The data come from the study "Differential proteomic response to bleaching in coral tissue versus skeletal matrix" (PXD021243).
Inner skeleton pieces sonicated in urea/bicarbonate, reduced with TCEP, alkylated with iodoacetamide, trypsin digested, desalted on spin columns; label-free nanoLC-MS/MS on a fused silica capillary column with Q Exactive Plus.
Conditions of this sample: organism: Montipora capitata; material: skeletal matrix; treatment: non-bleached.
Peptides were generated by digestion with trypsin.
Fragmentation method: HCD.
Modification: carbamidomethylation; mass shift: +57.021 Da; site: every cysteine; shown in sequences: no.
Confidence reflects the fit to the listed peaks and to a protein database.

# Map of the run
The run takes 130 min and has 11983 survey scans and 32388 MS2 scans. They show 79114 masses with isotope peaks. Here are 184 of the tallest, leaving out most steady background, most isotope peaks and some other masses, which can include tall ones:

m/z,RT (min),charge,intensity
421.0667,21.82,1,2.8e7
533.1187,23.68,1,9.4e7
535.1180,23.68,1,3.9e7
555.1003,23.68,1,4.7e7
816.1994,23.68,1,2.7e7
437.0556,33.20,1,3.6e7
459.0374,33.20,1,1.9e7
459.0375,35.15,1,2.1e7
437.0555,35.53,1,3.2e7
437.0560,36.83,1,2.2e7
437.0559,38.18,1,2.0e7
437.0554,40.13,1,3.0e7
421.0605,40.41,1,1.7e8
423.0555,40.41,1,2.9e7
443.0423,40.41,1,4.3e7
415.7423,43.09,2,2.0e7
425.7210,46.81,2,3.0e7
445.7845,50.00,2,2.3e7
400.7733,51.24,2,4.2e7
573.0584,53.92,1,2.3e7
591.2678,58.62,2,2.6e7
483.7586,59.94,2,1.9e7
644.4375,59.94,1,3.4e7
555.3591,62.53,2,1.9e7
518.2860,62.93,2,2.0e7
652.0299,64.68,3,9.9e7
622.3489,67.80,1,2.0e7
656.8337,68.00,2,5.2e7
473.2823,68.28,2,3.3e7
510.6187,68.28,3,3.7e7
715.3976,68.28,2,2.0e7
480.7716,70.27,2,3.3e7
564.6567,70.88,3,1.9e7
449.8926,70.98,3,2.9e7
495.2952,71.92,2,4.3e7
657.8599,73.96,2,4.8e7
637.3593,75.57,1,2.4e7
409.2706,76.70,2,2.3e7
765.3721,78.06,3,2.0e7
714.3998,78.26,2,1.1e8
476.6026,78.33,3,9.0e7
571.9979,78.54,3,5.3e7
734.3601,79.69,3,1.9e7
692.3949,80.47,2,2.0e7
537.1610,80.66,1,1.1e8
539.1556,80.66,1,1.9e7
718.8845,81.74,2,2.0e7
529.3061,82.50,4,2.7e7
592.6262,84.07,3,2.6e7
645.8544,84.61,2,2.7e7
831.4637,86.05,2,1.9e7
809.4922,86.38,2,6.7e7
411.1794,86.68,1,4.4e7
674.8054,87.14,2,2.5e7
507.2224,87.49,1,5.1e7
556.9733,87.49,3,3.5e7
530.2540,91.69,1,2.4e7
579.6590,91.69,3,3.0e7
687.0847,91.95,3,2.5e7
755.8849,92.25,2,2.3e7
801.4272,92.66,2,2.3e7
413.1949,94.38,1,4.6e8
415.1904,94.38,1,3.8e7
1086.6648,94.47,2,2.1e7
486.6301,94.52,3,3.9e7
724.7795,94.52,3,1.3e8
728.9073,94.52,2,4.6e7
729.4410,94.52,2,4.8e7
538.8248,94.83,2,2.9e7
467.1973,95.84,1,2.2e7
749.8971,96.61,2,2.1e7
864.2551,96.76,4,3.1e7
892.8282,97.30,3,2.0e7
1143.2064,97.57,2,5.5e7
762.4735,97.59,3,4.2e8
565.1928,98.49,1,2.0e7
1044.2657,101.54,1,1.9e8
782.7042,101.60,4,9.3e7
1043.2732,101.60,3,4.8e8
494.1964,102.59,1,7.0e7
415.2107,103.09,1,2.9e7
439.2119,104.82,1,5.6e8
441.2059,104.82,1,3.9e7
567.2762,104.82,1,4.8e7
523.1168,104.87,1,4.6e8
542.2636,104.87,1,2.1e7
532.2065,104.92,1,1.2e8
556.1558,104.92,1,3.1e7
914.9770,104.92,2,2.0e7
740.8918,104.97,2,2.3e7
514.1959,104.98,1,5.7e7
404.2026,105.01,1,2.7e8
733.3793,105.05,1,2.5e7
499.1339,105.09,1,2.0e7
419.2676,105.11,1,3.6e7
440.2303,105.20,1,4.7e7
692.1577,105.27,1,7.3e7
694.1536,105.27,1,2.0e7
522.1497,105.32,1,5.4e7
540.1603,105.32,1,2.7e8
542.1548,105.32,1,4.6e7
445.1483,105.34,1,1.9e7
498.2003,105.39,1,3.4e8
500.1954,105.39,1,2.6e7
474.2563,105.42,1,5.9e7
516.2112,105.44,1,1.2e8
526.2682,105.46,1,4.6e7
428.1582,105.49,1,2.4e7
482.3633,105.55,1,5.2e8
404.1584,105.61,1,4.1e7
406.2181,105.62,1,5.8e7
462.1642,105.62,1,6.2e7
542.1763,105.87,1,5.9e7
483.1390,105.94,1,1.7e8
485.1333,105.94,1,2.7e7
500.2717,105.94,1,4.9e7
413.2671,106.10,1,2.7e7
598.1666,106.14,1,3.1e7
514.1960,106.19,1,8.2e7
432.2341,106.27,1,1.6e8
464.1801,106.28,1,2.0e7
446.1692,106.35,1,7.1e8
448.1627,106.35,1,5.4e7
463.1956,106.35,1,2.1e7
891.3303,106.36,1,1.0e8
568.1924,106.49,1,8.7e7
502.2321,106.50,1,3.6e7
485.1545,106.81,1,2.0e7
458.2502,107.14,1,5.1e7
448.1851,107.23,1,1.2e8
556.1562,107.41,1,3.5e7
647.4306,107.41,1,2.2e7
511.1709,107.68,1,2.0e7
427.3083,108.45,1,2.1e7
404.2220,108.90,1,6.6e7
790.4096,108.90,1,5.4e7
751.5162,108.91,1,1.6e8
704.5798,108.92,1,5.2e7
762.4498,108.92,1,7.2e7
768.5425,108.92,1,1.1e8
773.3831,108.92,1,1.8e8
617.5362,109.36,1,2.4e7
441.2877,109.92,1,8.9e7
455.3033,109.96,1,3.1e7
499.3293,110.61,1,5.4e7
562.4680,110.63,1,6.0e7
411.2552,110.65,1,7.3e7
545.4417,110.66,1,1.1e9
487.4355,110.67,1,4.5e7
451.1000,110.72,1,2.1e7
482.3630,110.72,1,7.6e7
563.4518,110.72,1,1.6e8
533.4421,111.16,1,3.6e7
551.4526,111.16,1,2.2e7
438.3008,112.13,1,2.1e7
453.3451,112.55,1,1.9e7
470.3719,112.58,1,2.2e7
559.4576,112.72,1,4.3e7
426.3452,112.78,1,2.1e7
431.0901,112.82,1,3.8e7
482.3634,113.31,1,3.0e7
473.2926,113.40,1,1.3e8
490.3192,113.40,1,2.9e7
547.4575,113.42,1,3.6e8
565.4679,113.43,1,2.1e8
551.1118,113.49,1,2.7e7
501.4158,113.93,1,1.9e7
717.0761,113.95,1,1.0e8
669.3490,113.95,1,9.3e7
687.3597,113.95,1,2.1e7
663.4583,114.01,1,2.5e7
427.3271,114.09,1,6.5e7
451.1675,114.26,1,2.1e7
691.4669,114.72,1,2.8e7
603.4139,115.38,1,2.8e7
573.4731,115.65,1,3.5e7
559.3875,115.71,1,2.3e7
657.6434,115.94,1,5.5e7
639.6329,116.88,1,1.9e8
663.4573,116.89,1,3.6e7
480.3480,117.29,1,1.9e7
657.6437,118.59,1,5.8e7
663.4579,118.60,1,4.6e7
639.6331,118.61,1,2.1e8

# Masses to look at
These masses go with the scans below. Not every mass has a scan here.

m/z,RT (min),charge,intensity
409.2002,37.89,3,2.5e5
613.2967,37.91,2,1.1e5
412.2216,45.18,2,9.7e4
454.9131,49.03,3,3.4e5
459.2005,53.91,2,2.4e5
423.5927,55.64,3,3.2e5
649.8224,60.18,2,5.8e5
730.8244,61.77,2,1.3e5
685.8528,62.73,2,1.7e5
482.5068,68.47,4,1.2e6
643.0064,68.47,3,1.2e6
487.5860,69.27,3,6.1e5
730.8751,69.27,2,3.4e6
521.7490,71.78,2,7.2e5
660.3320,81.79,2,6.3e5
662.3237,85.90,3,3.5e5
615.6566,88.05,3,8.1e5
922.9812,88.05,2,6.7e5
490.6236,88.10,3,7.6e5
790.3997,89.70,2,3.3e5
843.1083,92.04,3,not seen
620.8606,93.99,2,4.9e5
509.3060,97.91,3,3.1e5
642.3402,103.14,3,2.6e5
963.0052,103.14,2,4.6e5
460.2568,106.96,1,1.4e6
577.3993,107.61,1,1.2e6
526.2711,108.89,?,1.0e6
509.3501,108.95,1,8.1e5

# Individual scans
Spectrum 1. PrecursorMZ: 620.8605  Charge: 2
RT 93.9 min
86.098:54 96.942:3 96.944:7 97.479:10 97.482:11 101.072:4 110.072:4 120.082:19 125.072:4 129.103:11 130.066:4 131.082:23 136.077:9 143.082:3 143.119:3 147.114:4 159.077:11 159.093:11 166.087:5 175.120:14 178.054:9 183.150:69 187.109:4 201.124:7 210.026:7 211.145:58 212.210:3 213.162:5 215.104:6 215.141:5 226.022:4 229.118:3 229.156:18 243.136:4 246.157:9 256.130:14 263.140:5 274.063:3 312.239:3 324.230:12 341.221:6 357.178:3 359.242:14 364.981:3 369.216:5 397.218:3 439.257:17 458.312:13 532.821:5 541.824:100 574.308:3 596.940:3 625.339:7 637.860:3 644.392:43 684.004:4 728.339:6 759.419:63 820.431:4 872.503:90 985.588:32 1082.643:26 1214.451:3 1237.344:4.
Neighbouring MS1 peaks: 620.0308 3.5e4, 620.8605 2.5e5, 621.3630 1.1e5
Peak identities: 175.12 = y1, 246.16 = y2, 359.24 = y3, 458.31 = y4, 644.39 = y5, 759.42 = y6, 872.50 = y7, 985.59 = y8, 1082.64 = y9, 541.82 = y9^2, 159.08 = b2, 256.13 = b3, 369.22 = b4, 532.82 = y9-H2O^2, 131.08 = a2, 341.22 = a4, 183.15 = PL-CO internal, 201.12 = LD-CO internal, 211.15 = PL internal, 213.16 = VL internal, 229.12 = LD internal, 324.23 = PLL internal, 439.26 = PLLD internal, 625.34 = PLLDW internal, 86.10 = imm L/I, 159.09 = imm W
Candidate: SAPLLDWVLAR
Posterior probability: 99%

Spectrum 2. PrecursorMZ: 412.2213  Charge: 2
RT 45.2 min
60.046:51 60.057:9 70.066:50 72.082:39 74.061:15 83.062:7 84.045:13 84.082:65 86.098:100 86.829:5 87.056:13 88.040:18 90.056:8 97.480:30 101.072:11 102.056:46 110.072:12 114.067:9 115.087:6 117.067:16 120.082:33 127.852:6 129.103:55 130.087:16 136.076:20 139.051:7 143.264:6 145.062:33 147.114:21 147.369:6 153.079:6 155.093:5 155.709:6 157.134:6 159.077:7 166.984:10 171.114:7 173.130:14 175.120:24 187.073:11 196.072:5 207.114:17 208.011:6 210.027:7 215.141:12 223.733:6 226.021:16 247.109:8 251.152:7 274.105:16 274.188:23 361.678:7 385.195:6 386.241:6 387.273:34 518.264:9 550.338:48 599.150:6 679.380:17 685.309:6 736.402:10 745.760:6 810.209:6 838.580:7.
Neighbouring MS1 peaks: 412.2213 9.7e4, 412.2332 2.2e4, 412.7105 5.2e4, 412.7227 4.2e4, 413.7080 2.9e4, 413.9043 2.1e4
Peak identities: 175.12 = y1, 274.19 = y2, 387.27 = y3, 550.34 = y4, 679.38 = y5, 736.40 = y6, 145.06 = b2, 274.11 = b3, 60.05 = a1, 117.07 = a2, 72.08 = imm V, 84.05 = imm E-H2O, 86.10 = imm L/I, 102.06 = imm E, 136.08 = imm Y
Candidate: SGEYIVR
Posterior probability: 99%

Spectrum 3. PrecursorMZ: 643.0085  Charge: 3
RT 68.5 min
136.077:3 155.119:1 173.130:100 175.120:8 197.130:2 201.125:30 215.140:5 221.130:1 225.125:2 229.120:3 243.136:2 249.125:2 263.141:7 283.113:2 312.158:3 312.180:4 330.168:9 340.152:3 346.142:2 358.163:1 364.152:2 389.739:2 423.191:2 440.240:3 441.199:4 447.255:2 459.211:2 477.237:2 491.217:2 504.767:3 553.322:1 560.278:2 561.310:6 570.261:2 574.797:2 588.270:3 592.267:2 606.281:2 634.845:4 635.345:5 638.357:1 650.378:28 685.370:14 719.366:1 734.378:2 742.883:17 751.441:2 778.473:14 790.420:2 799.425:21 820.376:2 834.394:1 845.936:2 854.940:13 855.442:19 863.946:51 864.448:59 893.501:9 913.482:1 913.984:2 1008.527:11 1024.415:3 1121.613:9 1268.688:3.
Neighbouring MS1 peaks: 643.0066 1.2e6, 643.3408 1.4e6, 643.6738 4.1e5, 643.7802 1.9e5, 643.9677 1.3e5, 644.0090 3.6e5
Peak identities: 175.12 = y1, 312.18 = y2, 440.24 = y3, 553.32 = y4, 650.38 = y5, 778.47 = y6, 389.74 = y6^2, 893.50 = y7, 447.26 = y7^2, 1008.53 = y8, 504.77 = y8^2, 1121.61 = y9, 561.31 = y9^2, 1268.69 = y10, 634.85 = y10^2, 685.37 = y11^2, 742.88 = y12^2, 799.43 = y13^2, 863.95 = y14^2, 913.48 = y15^2, 201.13 = b2, 330.17 = b3, 790.42 = y13-H2O^2, 854.94 = y14-H2O^2, 855.44 = y14-NH3^2, 312.16 = b3-H2O, 173.13 = a2, 215.14 = EL-CO internal, 221.13 = TF-CO internal, 225.13 = EL-H2O internal, 229.12 = VE internal, 243.14 = EL internal, 249.13 = TF internal, 340.15 = ELD-H2O internal, 346.14 = DTF-H2O internal, 358.16 = ELD internal, 364.15 = DTF internal, 459.21 = ELDT internal, 477.24 = LDTF internal, 491.22 = FLN[Deamidated]D internal, 635.35 = y10^2+i, 864.45 = y14^2+i, 913.98 = y15^2+i
Candidate: TVELDTFLN[Deamidated]DKPIQHR
Posterior probability: 99%

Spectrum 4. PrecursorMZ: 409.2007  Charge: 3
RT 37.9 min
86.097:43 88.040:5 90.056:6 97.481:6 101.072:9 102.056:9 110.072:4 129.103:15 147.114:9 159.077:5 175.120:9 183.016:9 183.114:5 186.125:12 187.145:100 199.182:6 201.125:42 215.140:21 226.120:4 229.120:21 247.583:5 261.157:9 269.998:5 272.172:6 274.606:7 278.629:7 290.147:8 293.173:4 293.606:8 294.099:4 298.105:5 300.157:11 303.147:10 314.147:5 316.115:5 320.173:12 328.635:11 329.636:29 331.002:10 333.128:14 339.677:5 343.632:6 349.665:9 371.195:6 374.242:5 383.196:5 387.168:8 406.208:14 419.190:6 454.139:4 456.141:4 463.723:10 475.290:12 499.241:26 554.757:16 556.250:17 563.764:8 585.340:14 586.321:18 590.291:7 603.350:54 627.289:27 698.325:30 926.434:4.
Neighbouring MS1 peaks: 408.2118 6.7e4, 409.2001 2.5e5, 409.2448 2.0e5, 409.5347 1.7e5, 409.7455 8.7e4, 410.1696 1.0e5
Peak identities: 175.12 = y1, 290.15 = y2, 419.19 = y3, 556.25 = y4, 278.63 = y4^2, 627.29 = y5, 314.15 = y5^2, 698.33 = y6, 349.67 = y6^2, 406.21 = y7^2, 926.43 = y8, 463.72 = y8^2, 499.24 = y9^2, 563.76 = y10^2, 229.12 = b2, 300.16 = b3, 554.76 = y10-H2O^2, 201.13 = a2, 298.11 = EAD-H2O internal, 316.12 = EAD internal, 371.20 = ADIA internal, 86.10 = imm L/I, 88.04 = imm D, 102.06 = imm E, 110.07 = imm H
Candidate: VEADIAAHEDR
Posterior probability: 99%

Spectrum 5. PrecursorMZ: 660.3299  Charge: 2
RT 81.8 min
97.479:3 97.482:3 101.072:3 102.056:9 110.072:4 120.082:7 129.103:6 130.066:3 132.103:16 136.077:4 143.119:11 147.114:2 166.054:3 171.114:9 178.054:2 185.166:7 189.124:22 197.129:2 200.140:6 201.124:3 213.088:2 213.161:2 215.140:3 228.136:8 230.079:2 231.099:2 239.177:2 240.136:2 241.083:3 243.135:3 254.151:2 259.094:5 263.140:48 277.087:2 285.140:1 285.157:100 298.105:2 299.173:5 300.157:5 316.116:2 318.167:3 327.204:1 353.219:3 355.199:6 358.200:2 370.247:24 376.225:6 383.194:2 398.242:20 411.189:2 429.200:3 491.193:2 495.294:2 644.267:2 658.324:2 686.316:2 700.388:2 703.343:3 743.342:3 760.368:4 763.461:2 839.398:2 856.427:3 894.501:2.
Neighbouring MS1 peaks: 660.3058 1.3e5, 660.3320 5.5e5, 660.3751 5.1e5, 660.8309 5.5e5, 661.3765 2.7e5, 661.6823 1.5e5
Peak identities: 132.10 = y1, 189.12 = y2, 318.17 = y3, 213.16 = b2, 327.20 = b3, 703.34 = b6, 760.37 = b7, 171.11 = y2-H2O, 300.16 = y3-H2O, 429.20 = y4-H2O, 686.32 = b6-NH3, 743.34 = b7-NH3, 856.43 = b8-NH3, 185.17 = a2, 102.06 = imm E, 120.08 = imm F
Candidate: VINDNFGIEEGL
Posterior probability: 99%

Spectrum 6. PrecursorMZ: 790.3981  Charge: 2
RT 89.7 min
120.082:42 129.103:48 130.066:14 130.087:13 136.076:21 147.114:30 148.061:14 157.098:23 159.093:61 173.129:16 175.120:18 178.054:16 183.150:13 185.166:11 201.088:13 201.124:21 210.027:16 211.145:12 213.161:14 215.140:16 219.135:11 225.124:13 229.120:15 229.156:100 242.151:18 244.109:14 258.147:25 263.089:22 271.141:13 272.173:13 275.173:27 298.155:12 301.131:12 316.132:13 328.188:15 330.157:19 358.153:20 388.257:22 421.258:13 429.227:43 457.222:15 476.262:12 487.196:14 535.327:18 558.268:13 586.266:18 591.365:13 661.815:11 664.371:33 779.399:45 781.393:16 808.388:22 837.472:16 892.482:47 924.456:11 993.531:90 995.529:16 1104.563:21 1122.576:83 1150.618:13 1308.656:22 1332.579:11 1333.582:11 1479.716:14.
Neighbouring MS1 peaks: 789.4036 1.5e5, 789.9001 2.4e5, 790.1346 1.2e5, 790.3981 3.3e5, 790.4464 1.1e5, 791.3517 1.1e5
Peak identities: 147.11 = y1, 275.17 = y2, 388.26 = y3, 535.33 = y4, 664.37 = y5, 779.40 = y6, 892.48 = y7, 993.53 = y8, 1122.58 = y9, 1308.66 = y10, 1479.72 = y13, 157.10 = b2, 271.14 = b4, 457.22 = b5, 586.27 = b6, 130.09 = y1-NH3, 258.15 = y2-NH3, 1104.56 = y9-H2O, 129.10 = a2, 429.23 = a5, 558.27 = a6, 201.12 = LD-CO internal, 215.14 = TL internal, 229.12 = LD internal, 242.15 = LQ internal, 244.11 = GW internal, 301.13 = GGW internal, 316.13 = WE internal, 358.15 = GGGW internal, 120.08 = imm F, 159.09 = imm W
Candidate: VGGGWETLDEFLQK selected as M+1
Posterior probability: 99%

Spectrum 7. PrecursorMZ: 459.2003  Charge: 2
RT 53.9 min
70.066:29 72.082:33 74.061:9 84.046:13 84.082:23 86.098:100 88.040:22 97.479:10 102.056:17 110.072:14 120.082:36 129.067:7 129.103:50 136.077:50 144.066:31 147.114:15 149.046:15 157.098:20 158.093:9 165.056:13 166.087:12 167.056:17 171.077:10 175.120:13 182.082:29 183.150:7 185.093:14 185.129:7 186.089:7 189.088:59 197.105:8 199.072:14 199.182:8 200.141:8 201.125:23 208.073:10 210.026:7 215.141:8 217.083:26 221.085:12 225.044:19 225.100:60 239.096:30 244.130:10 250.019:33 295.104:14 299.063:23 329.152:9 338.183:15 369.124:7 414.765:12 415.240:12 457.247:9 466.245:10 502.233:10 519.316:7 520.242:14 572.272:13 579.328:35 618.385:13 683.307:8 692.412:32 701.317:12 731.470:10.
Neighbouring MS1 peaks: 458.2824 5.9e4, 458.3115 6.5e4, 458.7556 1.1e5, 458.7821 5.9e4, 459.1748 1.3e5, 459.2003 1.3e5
Peak identities: 182.08 = y1, 329.15 = y2, 457.25 = y3, 572.27 = y4, 701.32 = y5, 217.08 = b2, 683.31 = y5-H2O, 199.07 = b2-H2O, 88.04 = a1, 189.09 = a2, 520.24 = EDKF internal, 74.06 = imm T, 84.05 = imm E-H2O, 84.08 = imm K-NH3, 102.06 = imm E, 120.08 = imm F, 136.08 = imm Y
Candidate: DTEDKFY
Posterior probability: 85%
Close rivals: something unlisted, probability 15%

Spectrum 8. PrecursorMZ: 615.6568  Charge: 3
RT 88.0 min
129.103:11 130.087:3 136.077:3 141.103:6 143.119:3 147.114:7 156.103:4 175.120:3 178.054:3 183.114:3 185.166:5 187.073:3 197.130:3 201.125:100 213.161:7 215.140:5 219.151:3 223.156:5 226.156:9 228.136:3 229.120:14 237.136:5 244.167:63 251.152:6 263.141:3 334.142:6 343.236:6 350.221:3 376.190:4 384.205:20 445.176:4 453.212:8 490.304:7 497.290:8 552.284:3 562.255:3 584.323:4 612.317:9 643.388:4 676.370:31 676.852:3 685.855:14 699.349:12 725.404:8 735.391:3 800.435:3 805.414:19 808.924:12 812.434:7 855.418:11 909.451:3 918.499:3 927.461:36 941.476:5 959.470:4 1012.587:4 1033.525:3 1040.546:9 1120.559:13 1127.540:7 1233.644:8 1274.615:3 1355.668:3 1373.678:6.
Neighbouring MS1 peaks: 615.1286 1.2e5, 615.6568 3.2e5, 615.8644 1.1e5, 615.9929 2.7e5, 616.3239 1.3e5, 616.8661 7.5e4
Peak identities: 147.11 = y1, 244.17 = y2, 343.24 = y3, 490.30 = y4, 676.37 = y6, 805.41 = y7, 918.50 = y8, 1033.53 = y9, 1120.56 = y10, 1233.64 = y11, 685.86 = y12^2, 735.39 = y13^2, 808.92 = y14^2, 229.12 = b2, 376.19 = b3, 612.32 = b5, 725.40 = b6, 812.43 = b7, 927.46 = b8, 1040.55 = b9, 129.10 = y1-H2O, 130.09 = y1-NH3, 226.16 = y2-H2O, 676.85 = y12-H2O^2, 909.45 = b8-H2O, 201.13 = a2, 584.32 = a5, 187.07 = EG internal, 197.13 = VP internal, 223.16 = HI-CO internal, 237.14 = VH internal, 251.15 = HI internal, 334.14 = GEF internal, 350.22 = VHI internal, 384.21 = FVH internal, 453.21 = HISD internal, 497.29 = IFVH internal
Candidate: DIFVHISDIEGEFVPK
Posterior probability: 99%

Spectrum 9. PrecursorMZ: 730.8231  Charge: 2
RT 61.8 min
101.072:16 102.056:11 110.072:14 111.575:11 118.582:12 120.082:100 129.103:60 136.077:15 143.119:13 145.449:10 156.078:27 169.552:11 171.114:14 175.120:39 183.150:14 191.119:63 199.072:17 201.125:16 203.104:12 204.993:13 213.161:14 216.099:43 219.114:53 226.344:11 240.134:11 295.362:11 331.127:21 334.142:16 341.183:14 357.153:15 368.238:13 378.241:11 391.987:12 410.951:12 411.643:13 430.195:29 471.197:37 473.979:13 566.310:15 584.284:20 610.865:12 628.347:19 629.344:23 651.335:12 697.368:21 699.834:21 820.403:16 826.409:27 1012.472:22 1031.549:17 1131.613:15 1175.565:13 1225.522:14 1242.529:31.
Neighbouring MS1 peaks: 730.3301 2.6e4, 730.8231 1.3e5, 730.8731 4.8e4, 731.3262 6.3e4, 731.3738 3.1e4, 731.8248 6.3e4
Peak identities: 156.08 = y1, 357.15 = y3, 471.20 = y4, 584.28 = y5, 697.37 = y6, 826.41 = y7, 1012.47 = y9, 1242.53 = y11, 219.11 = b2, 334.14 = b3, 191.12 = a2, 102.06 = imm E, 110.07 = imm H, 120.08 = imm F
Candidate: FADDGEELLNSNH
Posterior probability: 99%

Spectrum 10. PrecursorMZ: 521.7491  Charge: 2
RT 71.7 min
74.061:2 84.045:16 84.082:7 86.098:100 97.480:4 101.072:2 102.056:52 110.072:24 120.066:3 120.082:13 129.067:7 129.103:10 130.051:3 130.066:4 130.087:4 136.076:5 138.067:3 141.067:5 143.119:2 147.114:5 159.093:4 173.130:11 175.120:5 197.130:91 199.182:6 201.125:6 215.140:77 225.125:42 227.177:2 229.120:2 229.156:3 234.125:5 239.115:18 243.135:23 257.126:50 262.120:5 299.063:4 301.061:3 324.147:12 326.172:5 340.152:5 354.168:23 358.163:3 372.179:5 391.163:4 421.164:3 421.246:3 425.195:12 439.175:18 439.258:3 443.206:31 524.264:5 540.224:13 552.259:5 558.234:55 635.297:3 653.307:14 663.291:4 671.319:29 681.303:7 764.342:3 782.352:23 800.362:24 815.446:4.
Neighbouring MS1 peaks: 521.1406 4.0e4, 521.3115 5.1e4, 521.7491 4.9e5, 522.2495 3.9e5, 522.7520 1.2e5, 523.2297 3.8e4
Peak identities: 120.07 = y1, 257.13 = y2, 443.21 = y3, 558.23 = y4, 671.32 = y5, 800.36 = y6, 243.14 = b2, 372.18 = b3, 239.12 = y2-H2O, 425.20 = y3-H2O, 540.22 = y4-H2O, 653.31 = y5-H2O, 782.35 = y6-H2O, 225.13 = b2-H2O, 354.17 = b3-H2O, 102.06 = a1, 215.14 = a2, 201.13 = ID-CO internal, 229.12 = ID internal, 324.15 = WH internal, 340.15 = EID-H2O internal, 358.16 = EID internal, 439.18 = DWH internal, 552.26 = IDWH internal, 74.06 = imm T, 84.05 = imm E-H2O, 86.10 = imm L/I, 110.07 = imm H, 159.09 = imm W
Candidate: ELEIDWHT
Posterior probability: 99%

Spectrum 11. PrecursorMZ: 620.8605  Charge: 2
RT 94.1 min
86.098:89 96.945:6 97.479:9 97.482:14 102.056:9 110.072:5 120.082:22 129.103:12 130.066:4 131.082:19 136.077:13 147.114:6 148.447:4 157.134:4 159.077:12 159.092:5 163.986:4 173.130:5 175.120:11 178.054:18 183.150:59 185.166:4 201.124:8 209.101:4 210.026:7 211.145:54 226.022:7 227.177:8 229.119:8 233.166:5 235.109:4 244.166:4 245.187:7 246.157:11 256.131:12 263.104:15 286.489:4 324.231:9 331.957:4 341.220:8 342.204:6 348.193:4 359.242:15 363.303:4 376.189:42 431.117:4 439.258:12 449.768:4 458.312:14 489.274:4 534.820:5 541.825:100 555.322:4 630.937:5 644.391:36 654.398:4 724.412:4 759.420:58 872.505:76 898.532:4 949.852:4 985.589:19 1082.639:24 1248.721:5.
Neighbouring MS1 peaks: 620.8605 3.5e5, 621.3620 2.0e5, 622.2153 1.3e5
Same precursor as scan 1 and at about the same time. The peaks in common include that scan's y3, y4, y5, y6, y7, y8, y9 and y9^2.
Peak identities: 175.12 = y1, 246.16 = y2, 359.24 = y3, 458.31 = y4, 644.39 = y5, 759.42 = y6, 872.51 = y7, 985.59 = y8, 1082.64 = y9, 541.83 = y9^2, 159.08 = b2, 256.13 = b3, 131.08 = a2, 183.15 = PL-CO internal, 201.12 = LD-CO internal, 211.15 = PL internal, 227.18 = LL internal, 229.12 = LD internal, 324.23 = PLL internal, 342.20 = LLD internal, 439.26 = PLLD internal, 724.41 = PLLDWV internal, 86.10 = imm L/I, 159.09 = imm W
Candidate: SAPLLDWVLAR
Posterior probability: 99%

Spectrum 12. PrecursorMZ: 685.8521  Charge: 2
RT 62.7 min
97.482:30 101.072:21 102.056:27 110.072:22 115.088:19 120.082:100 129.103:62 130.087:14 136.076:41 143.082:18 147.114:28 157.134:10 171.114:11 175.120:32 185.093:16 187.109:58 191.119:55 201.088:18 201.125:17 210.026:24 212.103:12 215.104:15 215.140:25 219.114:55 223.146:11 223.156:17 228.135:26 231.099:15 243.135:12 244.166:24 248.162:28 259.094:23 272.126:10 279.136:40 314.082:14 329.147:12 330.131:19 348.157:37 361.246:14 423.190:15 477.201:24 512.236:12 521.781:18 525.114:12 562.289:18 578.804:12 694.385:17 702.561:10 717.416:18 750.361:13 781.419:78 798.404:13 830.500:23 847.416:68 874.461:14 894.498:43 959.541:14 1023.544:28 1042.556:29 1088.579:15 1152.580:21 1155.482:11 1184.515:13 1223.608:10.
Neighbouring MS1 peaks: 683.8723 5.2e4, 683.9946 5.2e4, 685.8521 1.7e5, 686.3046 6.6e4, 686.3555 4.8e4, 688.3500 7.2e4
Peak identities: 147.11 = y1, 248.16 = y2, 361.25 = y3, 694.39 = y6, 781.42 = y7, 894.50 = y8, 1023.54 = y9, 1152.58 = y10, 219.11 = b2, 348.16 = b3, 477.20 = b4, 129.10 = y1-H2O, 130.09 = y1-NH3, 717.42 = y7-CH4SO, 830.50 = y8-CH4SO, 959.54 = y9-CH4SO, 191.12 = a2, 330.13 = AEE internal, 102.06 = imm E, 120.08 = imm F
Candidate: FAEEISSM[Oxidation]VLTK
Posterior probability: 99%

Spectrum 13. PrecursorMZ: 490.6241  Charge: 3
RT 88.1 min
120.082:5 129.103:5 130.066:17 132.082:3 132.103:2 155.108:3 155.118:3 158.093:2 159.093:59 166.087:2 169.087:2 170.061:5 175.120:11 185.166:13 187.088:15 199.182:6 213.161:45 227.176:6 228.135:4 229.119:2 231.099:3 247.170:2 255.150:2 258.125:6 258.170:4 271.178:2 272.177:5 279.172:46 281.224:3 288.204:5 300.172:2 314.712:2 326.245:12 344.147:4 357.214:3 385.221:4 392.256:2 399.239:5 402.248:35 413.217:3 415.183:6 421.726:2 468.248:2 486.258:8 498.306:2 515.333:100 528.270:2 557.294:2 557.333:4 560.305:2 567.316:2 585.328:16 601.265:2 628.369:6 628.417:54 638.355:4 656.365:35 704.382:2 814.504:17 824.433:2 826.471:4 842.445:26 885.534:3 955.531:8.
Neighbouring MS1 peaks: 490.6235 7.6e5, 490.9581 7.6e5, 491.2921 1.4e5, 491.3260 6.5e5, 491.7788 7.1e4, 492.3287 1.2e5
Peak identities: 175.12 = y1, 288.20 = y2, 402.25 = y3, 515.33 = y4, 258.17 = y4^2, 628.42 = y5, 314.71 = y5^2, 814.50 = y6, 885.53 = y7, 557.33 = y9^2, 357.21 = b3, 486.26 = b4, 585.33 = b5, 656.37 = b6, 842.45 = b7, 421.73 = b7^2, 955.53 = b8, 158.09 = y1-NH3, 271.18 = y2-NH3, 385.22 = y3-NH3, 498.31 = y4-NH3, 399.24 = y6-NH3^2, 468.25 = b4-H2O, 567.32 = b5-H2O, 638.36 = b6-H2O, 824.43 = b7-H2O, 413.22 = b7-NH3^2, 628.37 = a6, 199.18 = LL-CO internal, 227.18 = LL internal, 228.14 = LN internal, 229.12 = LD internal, 258.13 = AW internal, 272.18 = WL-CO internal, 300.17 = WL internal, 344.15 = DEV internal, 415.18 = DEVA internal, 159.09 = imm W
Candidate: KLDEVAWLLNLR
Posterior probability: 99%

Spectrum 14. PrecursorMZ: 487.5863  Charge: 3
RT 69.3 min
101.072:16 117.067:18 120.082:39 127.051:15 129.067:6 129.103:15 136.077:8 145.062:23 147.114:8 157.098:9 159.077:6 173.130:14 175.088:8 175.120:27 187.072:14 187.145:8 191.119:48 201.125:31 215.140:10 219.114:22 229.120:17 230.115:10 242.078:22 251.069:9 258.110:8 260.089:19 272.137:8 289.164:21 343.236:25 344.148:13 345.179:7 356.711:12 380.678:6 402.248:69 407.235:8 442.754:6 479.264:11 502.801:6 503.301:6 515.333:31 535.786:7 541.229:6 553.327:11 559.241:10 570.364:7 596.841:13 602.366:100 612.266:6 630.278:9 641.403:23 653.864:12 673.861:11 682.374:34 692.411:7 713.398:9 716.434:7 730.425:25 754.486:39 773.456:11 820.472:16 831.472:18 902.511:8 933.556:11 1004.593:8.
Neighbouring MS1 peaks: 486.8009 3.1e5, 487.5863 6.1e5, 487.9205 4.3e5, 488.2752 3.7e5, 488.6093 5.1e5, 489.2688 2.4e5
Peak identities: 175.12 = y1, 289.16 = y2, 402.25 = y3, 515.33 = y4, 602.37 = y5, 730.43 = y6, 831.47 = y7, 902.51 = y8, 145.06 = b2, 260.09 = b3, 559.24 = b6, 630.28 = b7, 272.14 = y2-NH3, 713.40 = y6-NH3, 356.71 = y6-H2O^2, 407.24 = y7-H2O^2, 442.75 = y8-H2O^2, 535.79 = y10-H2O^2, 127.05 = b2-H2O, 242.08 = b3-H2O, 541.23 = b6-H2O, 612.27 = b7-H2O, 117.07 = a2, 159.08 = DA-CO internal, 173.13 = SL-CO internal, 187.07 = DA internal, 201.13 = SL internal, 229.12 = DL internal, 230.12 = TQ internal, 258.11 = DAA internal, 344.15 = DLD internal, 101.07 = imm Q
Candidate: GSDLDAATQSLLNR
Posterior probability: 99%

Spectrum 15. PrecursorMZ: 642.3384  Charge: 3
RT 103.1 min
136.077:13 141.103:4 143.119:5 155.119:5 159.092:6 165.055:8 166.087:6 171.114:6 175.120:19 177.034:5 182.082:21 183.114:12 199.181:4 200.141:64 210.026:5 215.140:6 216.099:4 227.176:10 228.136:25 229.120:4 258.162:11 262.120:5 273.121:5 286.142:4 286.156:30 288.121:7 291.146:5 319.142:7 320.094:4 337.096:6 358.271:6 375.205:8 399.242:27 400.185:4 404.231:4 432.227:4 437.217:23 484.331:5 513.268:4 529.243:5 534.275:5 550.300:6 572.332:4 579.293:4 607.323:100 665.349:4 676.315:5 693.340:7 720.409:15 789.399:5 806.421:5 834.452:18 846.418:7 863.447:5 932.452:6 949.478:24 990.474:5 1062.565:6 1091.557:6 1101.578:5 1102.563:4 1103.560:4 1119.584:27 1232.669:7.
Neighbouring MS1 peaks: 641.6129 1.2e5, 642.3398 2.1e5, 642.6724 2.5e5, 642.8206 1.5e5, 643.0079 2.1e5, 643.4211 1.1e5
Peak identities: 175.12 = y1, 437.22 = y3, 550.30 = y4, 607.32 = y5, 720.41 = y6, 834.45 = y7, 949.48 = y8, 1062.57 = y9, 1119.58 = y10, 1232.67 = y11, 228.14 = b2, 375.21 = b3, 432.23 = b4, 693.34 = b7, 806.42 = b8, 863.45 = b9, 1091.56 = b11, 273.12 = y2-NH3, 932.45 = y8-NH3, 1101.58 = y10-H2O, 1102.56 = y10-NH3, 529.24 = b6-NH3, 676.32 = b7-NH3, 789.40 = b8-NH3, 846.42 = b9-NH3, 200.14 = a2, 404.23 = a4, 665.35 = a7, 143.12 = LG-CO internal, 171.11 = LG internal, 229.12 = LD internal, 262.12 = FGG internal, 286.14 = GLD internal, 319.14 = FGGG internal, 400.19 = GLDN internal, 1103.56 = y10-NH3+i
Candidate: NIFGGGFLGLDNIGIFDR
Posterior probability: 98%

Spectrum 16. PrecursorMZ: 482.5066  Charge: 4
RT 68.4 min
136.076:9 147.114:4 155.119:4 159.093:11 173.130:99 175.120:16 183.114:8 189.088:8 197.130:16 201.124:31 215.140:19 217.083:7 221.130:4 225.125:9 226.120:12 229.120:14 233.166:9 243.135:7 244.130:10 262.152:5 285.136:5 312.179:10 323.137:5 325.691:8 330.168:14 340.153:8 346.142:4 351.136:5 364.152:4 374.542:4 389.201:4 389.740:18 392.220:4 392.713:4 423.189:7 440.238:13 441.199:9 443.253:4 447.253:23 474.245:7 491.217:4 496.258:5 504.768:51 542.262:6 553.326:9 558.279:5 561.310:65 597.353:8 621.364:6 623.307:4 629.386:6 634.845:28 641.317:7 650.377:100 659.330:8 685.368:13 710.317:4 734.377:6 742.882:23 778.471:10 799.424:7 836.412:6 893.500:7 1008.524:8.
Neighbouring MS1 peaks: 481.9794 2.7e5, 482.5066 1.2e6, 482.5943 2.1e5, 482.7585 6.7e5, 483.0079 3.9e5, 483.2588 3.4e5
Same neutral mass as scan 3, in a different charge state and at about the same time. Recurring here: that scan's y7^2, y8, y8^2, y9^2, y10^2, y11^2, y12^2 and y13^2.
Peak identities: 175.12 = y1, 312.18 = y2, 440.24 = y3, 553.33 = y4, 650.38 = y5, 325.69 = y5^2, 778.47 = y6, 389.74 = y6^2, 893.50 = y7, 447.25 = y7^2, 1008.52 = y8, 504.77 = y8^2, 561.31 = y9^2, 374.54 = y9^3, 634.85 = y10^2, 685.37 = y11^2, 742.88 = y12^2, 799.42 = y13^2, 201.12 = b2, 330.17 = b3, 443.25 = b4, 558.28 = b5, 659.33 = b6, 496.26 = y8-NH3^2, 183.11 = b2-H2O, 641.32 = b6-H2O, 173.13 = a2, 189.09 = DT-CO internal, 215.14 = EL-CO internal, 217.08 = DT internal, 225.13 = EL-H2O internal, 229.12 = VE internal, 243.14 = EL internal, 244.13 = DK internal, 346.14 = DTF-H2O internal, 364.15 = DTF internal, 491.22 = FLN[Deamidated]D internal
Candidate: TVELDTFLN[Deamidated]DKPIQHR
Posterior probability: 99%

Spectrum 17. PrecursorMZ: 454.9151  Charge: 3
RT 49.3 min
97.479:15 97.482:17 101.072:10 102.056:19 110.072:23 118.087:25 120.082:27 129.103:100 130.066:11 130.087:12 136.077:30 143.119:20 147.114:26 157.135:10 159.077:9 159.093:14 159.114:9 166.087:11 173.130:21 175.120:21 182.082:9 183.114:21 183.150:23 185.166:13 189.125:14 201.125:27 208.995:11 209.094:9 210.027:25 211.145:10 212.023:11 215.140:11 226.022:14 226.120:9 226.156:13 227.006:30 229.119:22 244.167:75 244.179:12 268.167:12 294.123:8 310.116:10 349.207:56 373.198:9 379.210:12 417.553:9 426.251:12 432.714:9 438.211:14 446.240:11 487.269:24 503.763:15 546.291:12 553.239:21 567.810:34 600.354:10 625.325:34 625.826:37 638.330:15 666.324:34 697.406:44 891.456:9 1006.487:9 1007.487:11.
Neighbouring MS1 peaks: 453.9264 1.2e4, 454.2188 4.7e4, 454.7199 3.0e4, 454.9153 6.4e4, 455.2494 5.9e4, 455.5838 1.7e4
Peak identities: 147.11 = y1, 244.17 = y2, 487.27 = y4, 600.35 = y5, 697.41 = y6, 349.21 = y6^2, 503.76 = y9^2, 567.81 = y10^2, 625.33 = y11^2, 229.12 = b2, 666.32 = b6, 129.10 = y1-H2O, 130.09 = y1-NH3, 226.16 = y2-H2O, 201.13 = a2, 638.33 = a6, 268.17 = PLG internal, 310.12 = DGH internal, 438.21 = KDGH internal, 110.07 = imm H, 159.09 = imm W, 625.83 = y11^2+i
Candidate: LDKDGHPLGWPK
Posterior probability: 99%

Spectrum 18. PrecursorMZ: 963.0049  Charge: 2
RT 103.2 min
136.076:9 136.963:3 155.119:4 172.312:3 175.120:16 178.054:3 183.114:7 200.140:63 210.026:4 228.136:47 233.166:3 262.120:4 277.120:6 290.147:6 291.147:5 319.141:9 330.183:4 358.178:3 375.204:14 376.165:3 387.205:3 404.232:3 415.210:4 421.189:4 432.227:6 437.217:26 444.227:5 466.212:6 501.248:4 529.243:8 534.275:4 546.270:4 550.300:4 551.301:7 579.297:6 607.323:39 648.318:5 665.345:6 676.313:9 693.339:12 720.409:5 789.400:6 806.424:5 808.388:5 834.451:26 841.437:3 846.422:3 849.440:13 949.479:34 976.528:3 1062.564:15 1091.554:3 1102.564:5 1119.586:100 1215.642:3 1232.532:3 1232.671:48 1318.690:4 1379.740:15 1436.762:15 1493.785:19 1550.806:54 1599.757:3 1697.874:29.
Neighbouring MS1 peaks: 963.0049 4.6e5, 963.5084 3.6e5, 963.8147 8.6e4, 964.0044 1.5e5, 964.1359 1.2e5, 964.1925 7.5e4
The same neutral mass as scan 15, at another charge and at about the same time. The peaks in common include scan 15's y4, y5, y6, y7, y8, y9, y10 and y11.
Peak identities: 175.12 = y1, 290.15 = y2, 437.22 = y3, 550.30 = y4, 607.32 = y5, 720.41 = y6, 834.45 = y7, 949.48 = y8, 1062.56 = y9, 1119.59 = y10, 1232.67 = y11, 1379.74 = y12, 1436.76 = y13, 1493.79 = y14, 1550.81 = y15, 1697.87 = y16, 849.44 = y16^2, 228.14 = b2, 375.20 = b3, 432.23 = b4, 546.27 = b6, 693.34 = b7, 806.42 = b8, 976.53 = b10, 1091.55 = b11, 1318.69 = b13, 1102.56 = y10-NH3, 1215.64 = y11-NH3, 358.18 = b3-NH3, 529.24 = b6-NH3, 676.31 = b7-NH3, 789.40 = b8-NH3, 846.42 = b9-NH3, 200.14 = a2, 404.23 = a4, 665.35 = a7, 262.12 = FGG internal, 319.14 = FGGG internal
Candidate: NIFGGGFLGLDNIGIFDR
Posterior probability: 98%

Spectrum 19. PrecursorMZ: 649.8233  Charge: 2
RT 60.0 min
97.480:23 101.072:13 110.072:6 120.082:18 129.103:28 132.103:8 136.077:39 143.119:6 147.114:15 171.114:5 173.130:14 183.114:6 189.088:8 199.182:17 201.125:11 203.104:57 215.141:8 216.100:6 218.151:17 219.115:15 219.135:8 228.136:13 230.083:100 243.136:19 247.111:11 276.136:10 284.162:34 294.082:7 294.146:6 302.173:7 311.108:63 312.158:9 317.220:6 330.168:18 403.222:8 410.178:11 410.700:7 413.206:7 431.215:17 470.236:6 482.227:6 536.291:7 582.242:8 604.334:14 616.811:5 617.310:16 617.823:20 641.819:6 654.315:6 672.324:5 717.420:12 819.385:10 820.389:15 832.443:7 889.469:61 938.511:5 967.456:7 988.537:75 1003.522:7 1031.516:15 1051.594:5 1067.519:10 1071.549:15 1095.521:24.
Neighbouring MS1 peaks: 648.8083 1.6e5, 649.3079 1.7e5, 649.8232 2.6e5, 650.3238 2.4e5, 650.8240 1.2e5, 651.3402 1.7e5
Peak identities: 147.11 = y1, 218.15 = y2, 317.22 = y3, 604.33 = y6, 717.42 = y7, 832.44 = y8, 889.47 = y9, 988.54 = y10, 311.11 = b2, 410.18 = b3, 129.10 = y1-H2O, 201.13 = y2-NH3, 247.11 = b2-CH4SO, 617.82 = precursor-CH4SO^2, 312.16 = ISE-H2O internal, 330.17 = ISE internal, 136.08 = imm Y
Candidate: YM[Oxidation]VGDISEAVAK
Posterior probability: 99%

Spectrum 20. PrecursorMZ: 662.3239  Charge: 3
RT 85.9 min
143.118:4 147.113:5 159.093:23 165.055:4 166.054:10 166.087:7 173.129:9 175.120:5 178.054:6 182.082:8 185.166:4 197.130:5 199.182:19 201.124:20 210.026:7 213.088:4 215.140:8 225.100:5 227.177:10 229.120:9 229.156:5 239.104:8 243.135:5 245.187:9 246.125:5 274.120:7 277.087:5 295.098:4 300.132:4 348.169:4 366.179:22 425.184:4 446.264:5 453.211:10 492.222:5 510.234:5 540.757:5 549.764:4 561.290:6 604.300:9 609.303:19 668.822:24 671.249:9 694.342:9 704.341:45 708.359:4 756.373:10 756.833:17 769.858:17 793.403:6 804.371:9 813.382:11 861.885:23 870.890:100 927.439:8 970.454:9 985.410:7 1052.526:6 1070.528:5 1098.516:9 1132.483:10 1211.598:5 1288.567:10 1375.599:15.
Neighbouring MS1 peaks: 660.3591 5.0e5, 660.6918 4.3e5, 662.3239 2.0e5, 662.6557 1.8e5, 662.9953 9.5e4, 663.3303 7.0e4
Peak identities: 245.19 = y2, 229.12 = b2, 366.18 = b3, 453.21 = b4, 510.23 = b5, 609.30 = b6, 756.37 = b7, 1070.53 = b11, 604.30 = b12^2, 668.82 = b13^2, 704.34 = b14^2, 769.86 = b15^2, 870.89 = b17^2, 927.44 = b18^2, 227.18 = y2-H2O, 348.17 = b3-H2O, 492.22 = b5-H2O, 1052.53 = b11-H2O, 804.37 = b16-H2O^2, 861.89 = b17-H2O^2, 201.12 = a2, 225.10 = HS internal
Candidate: DLHSGVFGGTVHEAMSDLI
Posterior probability: 99%

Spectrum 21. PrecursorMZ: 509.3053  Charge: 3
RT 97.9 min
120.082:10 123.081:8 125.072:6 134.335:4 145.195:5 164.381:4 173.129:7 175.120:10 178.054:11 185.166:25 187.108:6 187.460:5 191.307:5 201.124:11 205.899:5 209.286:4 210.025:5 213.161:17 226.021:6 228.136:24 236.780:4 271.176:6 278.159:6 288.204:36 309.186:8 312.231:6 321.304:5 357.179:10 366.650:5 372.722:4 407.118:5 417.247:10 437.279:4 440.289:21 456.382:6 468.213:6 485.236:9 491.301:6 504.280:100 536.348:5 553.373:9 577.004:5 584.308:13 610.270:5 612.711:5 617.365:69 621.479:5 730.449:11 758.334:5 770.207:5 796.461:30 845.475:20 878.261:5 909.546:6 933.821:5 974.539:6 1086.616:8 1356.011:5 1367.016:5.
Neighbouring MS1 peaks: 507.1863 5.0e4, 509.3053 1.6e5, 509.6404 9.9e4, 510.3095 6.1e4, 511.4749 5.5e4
Peak identities: 175.12 = y1, 288.20 = y2, 417.25 = y3, 504.28 = y4, 617.37 = y5, 309.19 = y5^2, 730.45 = y6, 845.48 = y7, 1086.62 = y9, 213.16 = b2, 312.23 = b3, 440.29 = b4, 553.37 = b5, 796.46 = b7, 909.55 = b8, 271.18 = y2-NH3, 536.35 = b5-NH3, 185.17 = a2, 173.13 = IS-CO internal, 201.12 = IS internal, 228.14 = VQ internal, 357.18 = LQD internal, 485.24 = QLQD internal
Candidate: LVVQLQDLISELR
Posterior probability: 99%

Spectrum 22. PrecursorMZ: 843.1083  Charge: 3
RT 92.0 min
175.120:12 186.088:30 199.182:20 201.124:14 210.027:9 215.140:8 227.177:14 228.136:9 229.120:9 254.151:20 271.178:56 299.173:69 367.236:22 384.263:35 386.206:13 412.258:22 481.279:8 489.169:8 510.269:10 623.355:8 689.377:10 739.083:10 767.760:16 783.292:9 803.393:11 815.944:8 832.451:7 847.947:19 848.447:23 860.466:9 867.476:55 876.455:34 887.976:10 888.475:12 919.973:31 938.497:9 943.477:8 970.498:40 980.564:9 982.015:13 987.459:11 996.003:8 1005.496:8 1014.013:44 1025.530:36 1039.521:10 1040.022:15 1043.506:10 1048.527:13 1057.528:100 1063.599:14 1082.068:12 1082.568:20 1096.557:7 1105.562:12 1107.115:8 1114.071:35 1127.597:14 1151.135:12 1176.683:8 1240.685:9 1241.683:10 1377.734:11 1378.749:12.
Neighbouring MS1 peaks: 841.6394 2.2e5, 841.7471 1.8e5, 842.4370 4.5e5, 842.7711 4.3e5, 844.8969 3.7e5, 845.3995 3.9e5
Peak identities: 175.12 = y1, 1127.60 = y9, 1240.69 = y10, 1377.73 = y11, 689.38 = y11^2, 847.95 = y14^2, 876.46 = y15^2, 919.97 = y16^2, 970.50 = y17^2, 1014.01 = y18^2, 1057.53 = y19^2, 1114.07 = y20^2, 186.09 = b3, 299.17 = b4, 412.26 = b5, 1005.50 = y18-NH3^2, 1048.53 = y19-H2O^2, 1105.56 = y20-NH3^2, 481.28 = b6-H2O, 271.18 = a4, 384.26 = a5, 199.18 = LL-CO internal, 201.12 = LS internal, 215.14 = LT internal, 227.18 = LL internal, 848.45 = y14^2+i, 1241.68 = y10+i, 1378.75 = y11+i
Candidate: GGALLSSTSGPGYHIMIPFLTSYR selected as M+2
Posterior probability: 99%

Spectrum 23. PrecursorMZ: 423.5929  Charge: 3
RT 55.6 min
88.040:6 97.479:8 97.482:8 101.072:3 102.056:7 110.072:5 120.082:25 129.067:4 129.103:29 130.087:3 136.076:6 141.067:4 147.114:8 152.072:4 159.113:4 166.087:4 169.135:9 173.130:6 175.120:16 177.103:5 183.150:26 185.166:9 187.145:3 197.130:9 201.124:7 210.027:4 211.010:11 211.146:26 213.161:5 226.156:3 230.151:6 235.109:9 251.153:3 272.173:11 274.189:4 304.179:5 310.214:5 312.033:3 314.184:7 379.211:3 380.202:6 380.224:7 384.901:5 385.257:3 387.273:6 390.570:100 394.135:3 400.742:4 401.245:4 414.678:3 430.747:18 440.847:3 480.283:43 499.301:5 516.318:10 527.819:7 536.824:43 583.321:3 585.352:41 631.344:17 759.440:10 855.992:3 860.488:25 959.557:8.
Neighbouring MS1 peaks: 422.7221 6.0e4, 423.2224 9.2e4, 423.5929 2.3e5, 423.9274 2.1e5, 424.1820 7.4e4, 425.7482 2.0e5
Peak identities: 175.12 = y1, 274.19 = y2, 387.27 = y3, 516.32 = y4, 631.34 = y5, 759.44 = y6, 380.22 = y6^2, 860.49 = y7, 430.75 = y7^2, 959.56 = y8, 480.28 = y8^2, 536.82 = y9^2, 585.35 = y10^2, 390.57 = y10^3, 197.13 = b2, 310.21 = b3, 527.82 = y9-H2O^2, 169.14 = a2, 88.04 = imm D, 102.06 = imm E
Candidate: VPLVTKDELVR
Posterior probability: 99%

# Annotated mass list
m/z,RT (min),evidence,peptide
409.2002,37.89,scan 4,VEADIAAHEDR
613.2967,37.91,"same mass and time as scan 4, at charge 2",VEADIAAHEDR
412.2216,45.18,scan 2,SGEYIVR
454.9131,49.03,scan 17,LDKDGHPLGWPK
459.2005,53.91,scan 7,DTEDKFY
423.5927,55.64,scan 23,VPLVTKDELVR
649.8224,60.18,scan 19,YM[Oxidation]VGDISEAVAK
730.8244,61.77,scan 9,FADDGEELLNSNH
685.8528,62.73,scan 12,FAEEISSM[Oxidation]VLTK
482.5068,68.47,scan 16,TVELDTFLN[Deamidated]DKPIQHR
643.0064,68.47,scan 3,TVELDTFLN[Deamidated]DKPIQHR
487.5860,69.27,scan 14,GSDLDAATQSLLNR
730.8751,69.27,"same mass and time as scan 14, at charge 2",GSDLDAATQSLLNR
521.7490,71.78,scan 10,ELEIDWHT
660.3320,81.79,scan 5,VINDNFGIEEGL
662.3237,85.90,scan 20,DLHSGVFGGTVHEAMSDLI
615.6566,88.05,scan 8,DIFVHISDIEGEFVPK
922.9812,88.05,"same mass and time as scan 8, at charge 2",DIFVHISDIEGEFVPK
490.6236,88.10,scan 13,KLDEVAWLLNLR
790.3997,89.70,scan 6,VGGGWETLDEFLQK selected as M+1
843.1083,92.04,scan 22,GGALLSSTSGPGYHIMIPFLTSYR selected as M+2
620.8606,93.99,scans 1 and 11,SAPLLDWVLAR
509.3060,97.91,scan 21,LVVQLQDLISELR
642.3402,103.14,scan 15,NIFGGGFLGLDNIGIFDR
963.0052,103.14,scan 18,NIFGGGFLGLDNIGIFDR
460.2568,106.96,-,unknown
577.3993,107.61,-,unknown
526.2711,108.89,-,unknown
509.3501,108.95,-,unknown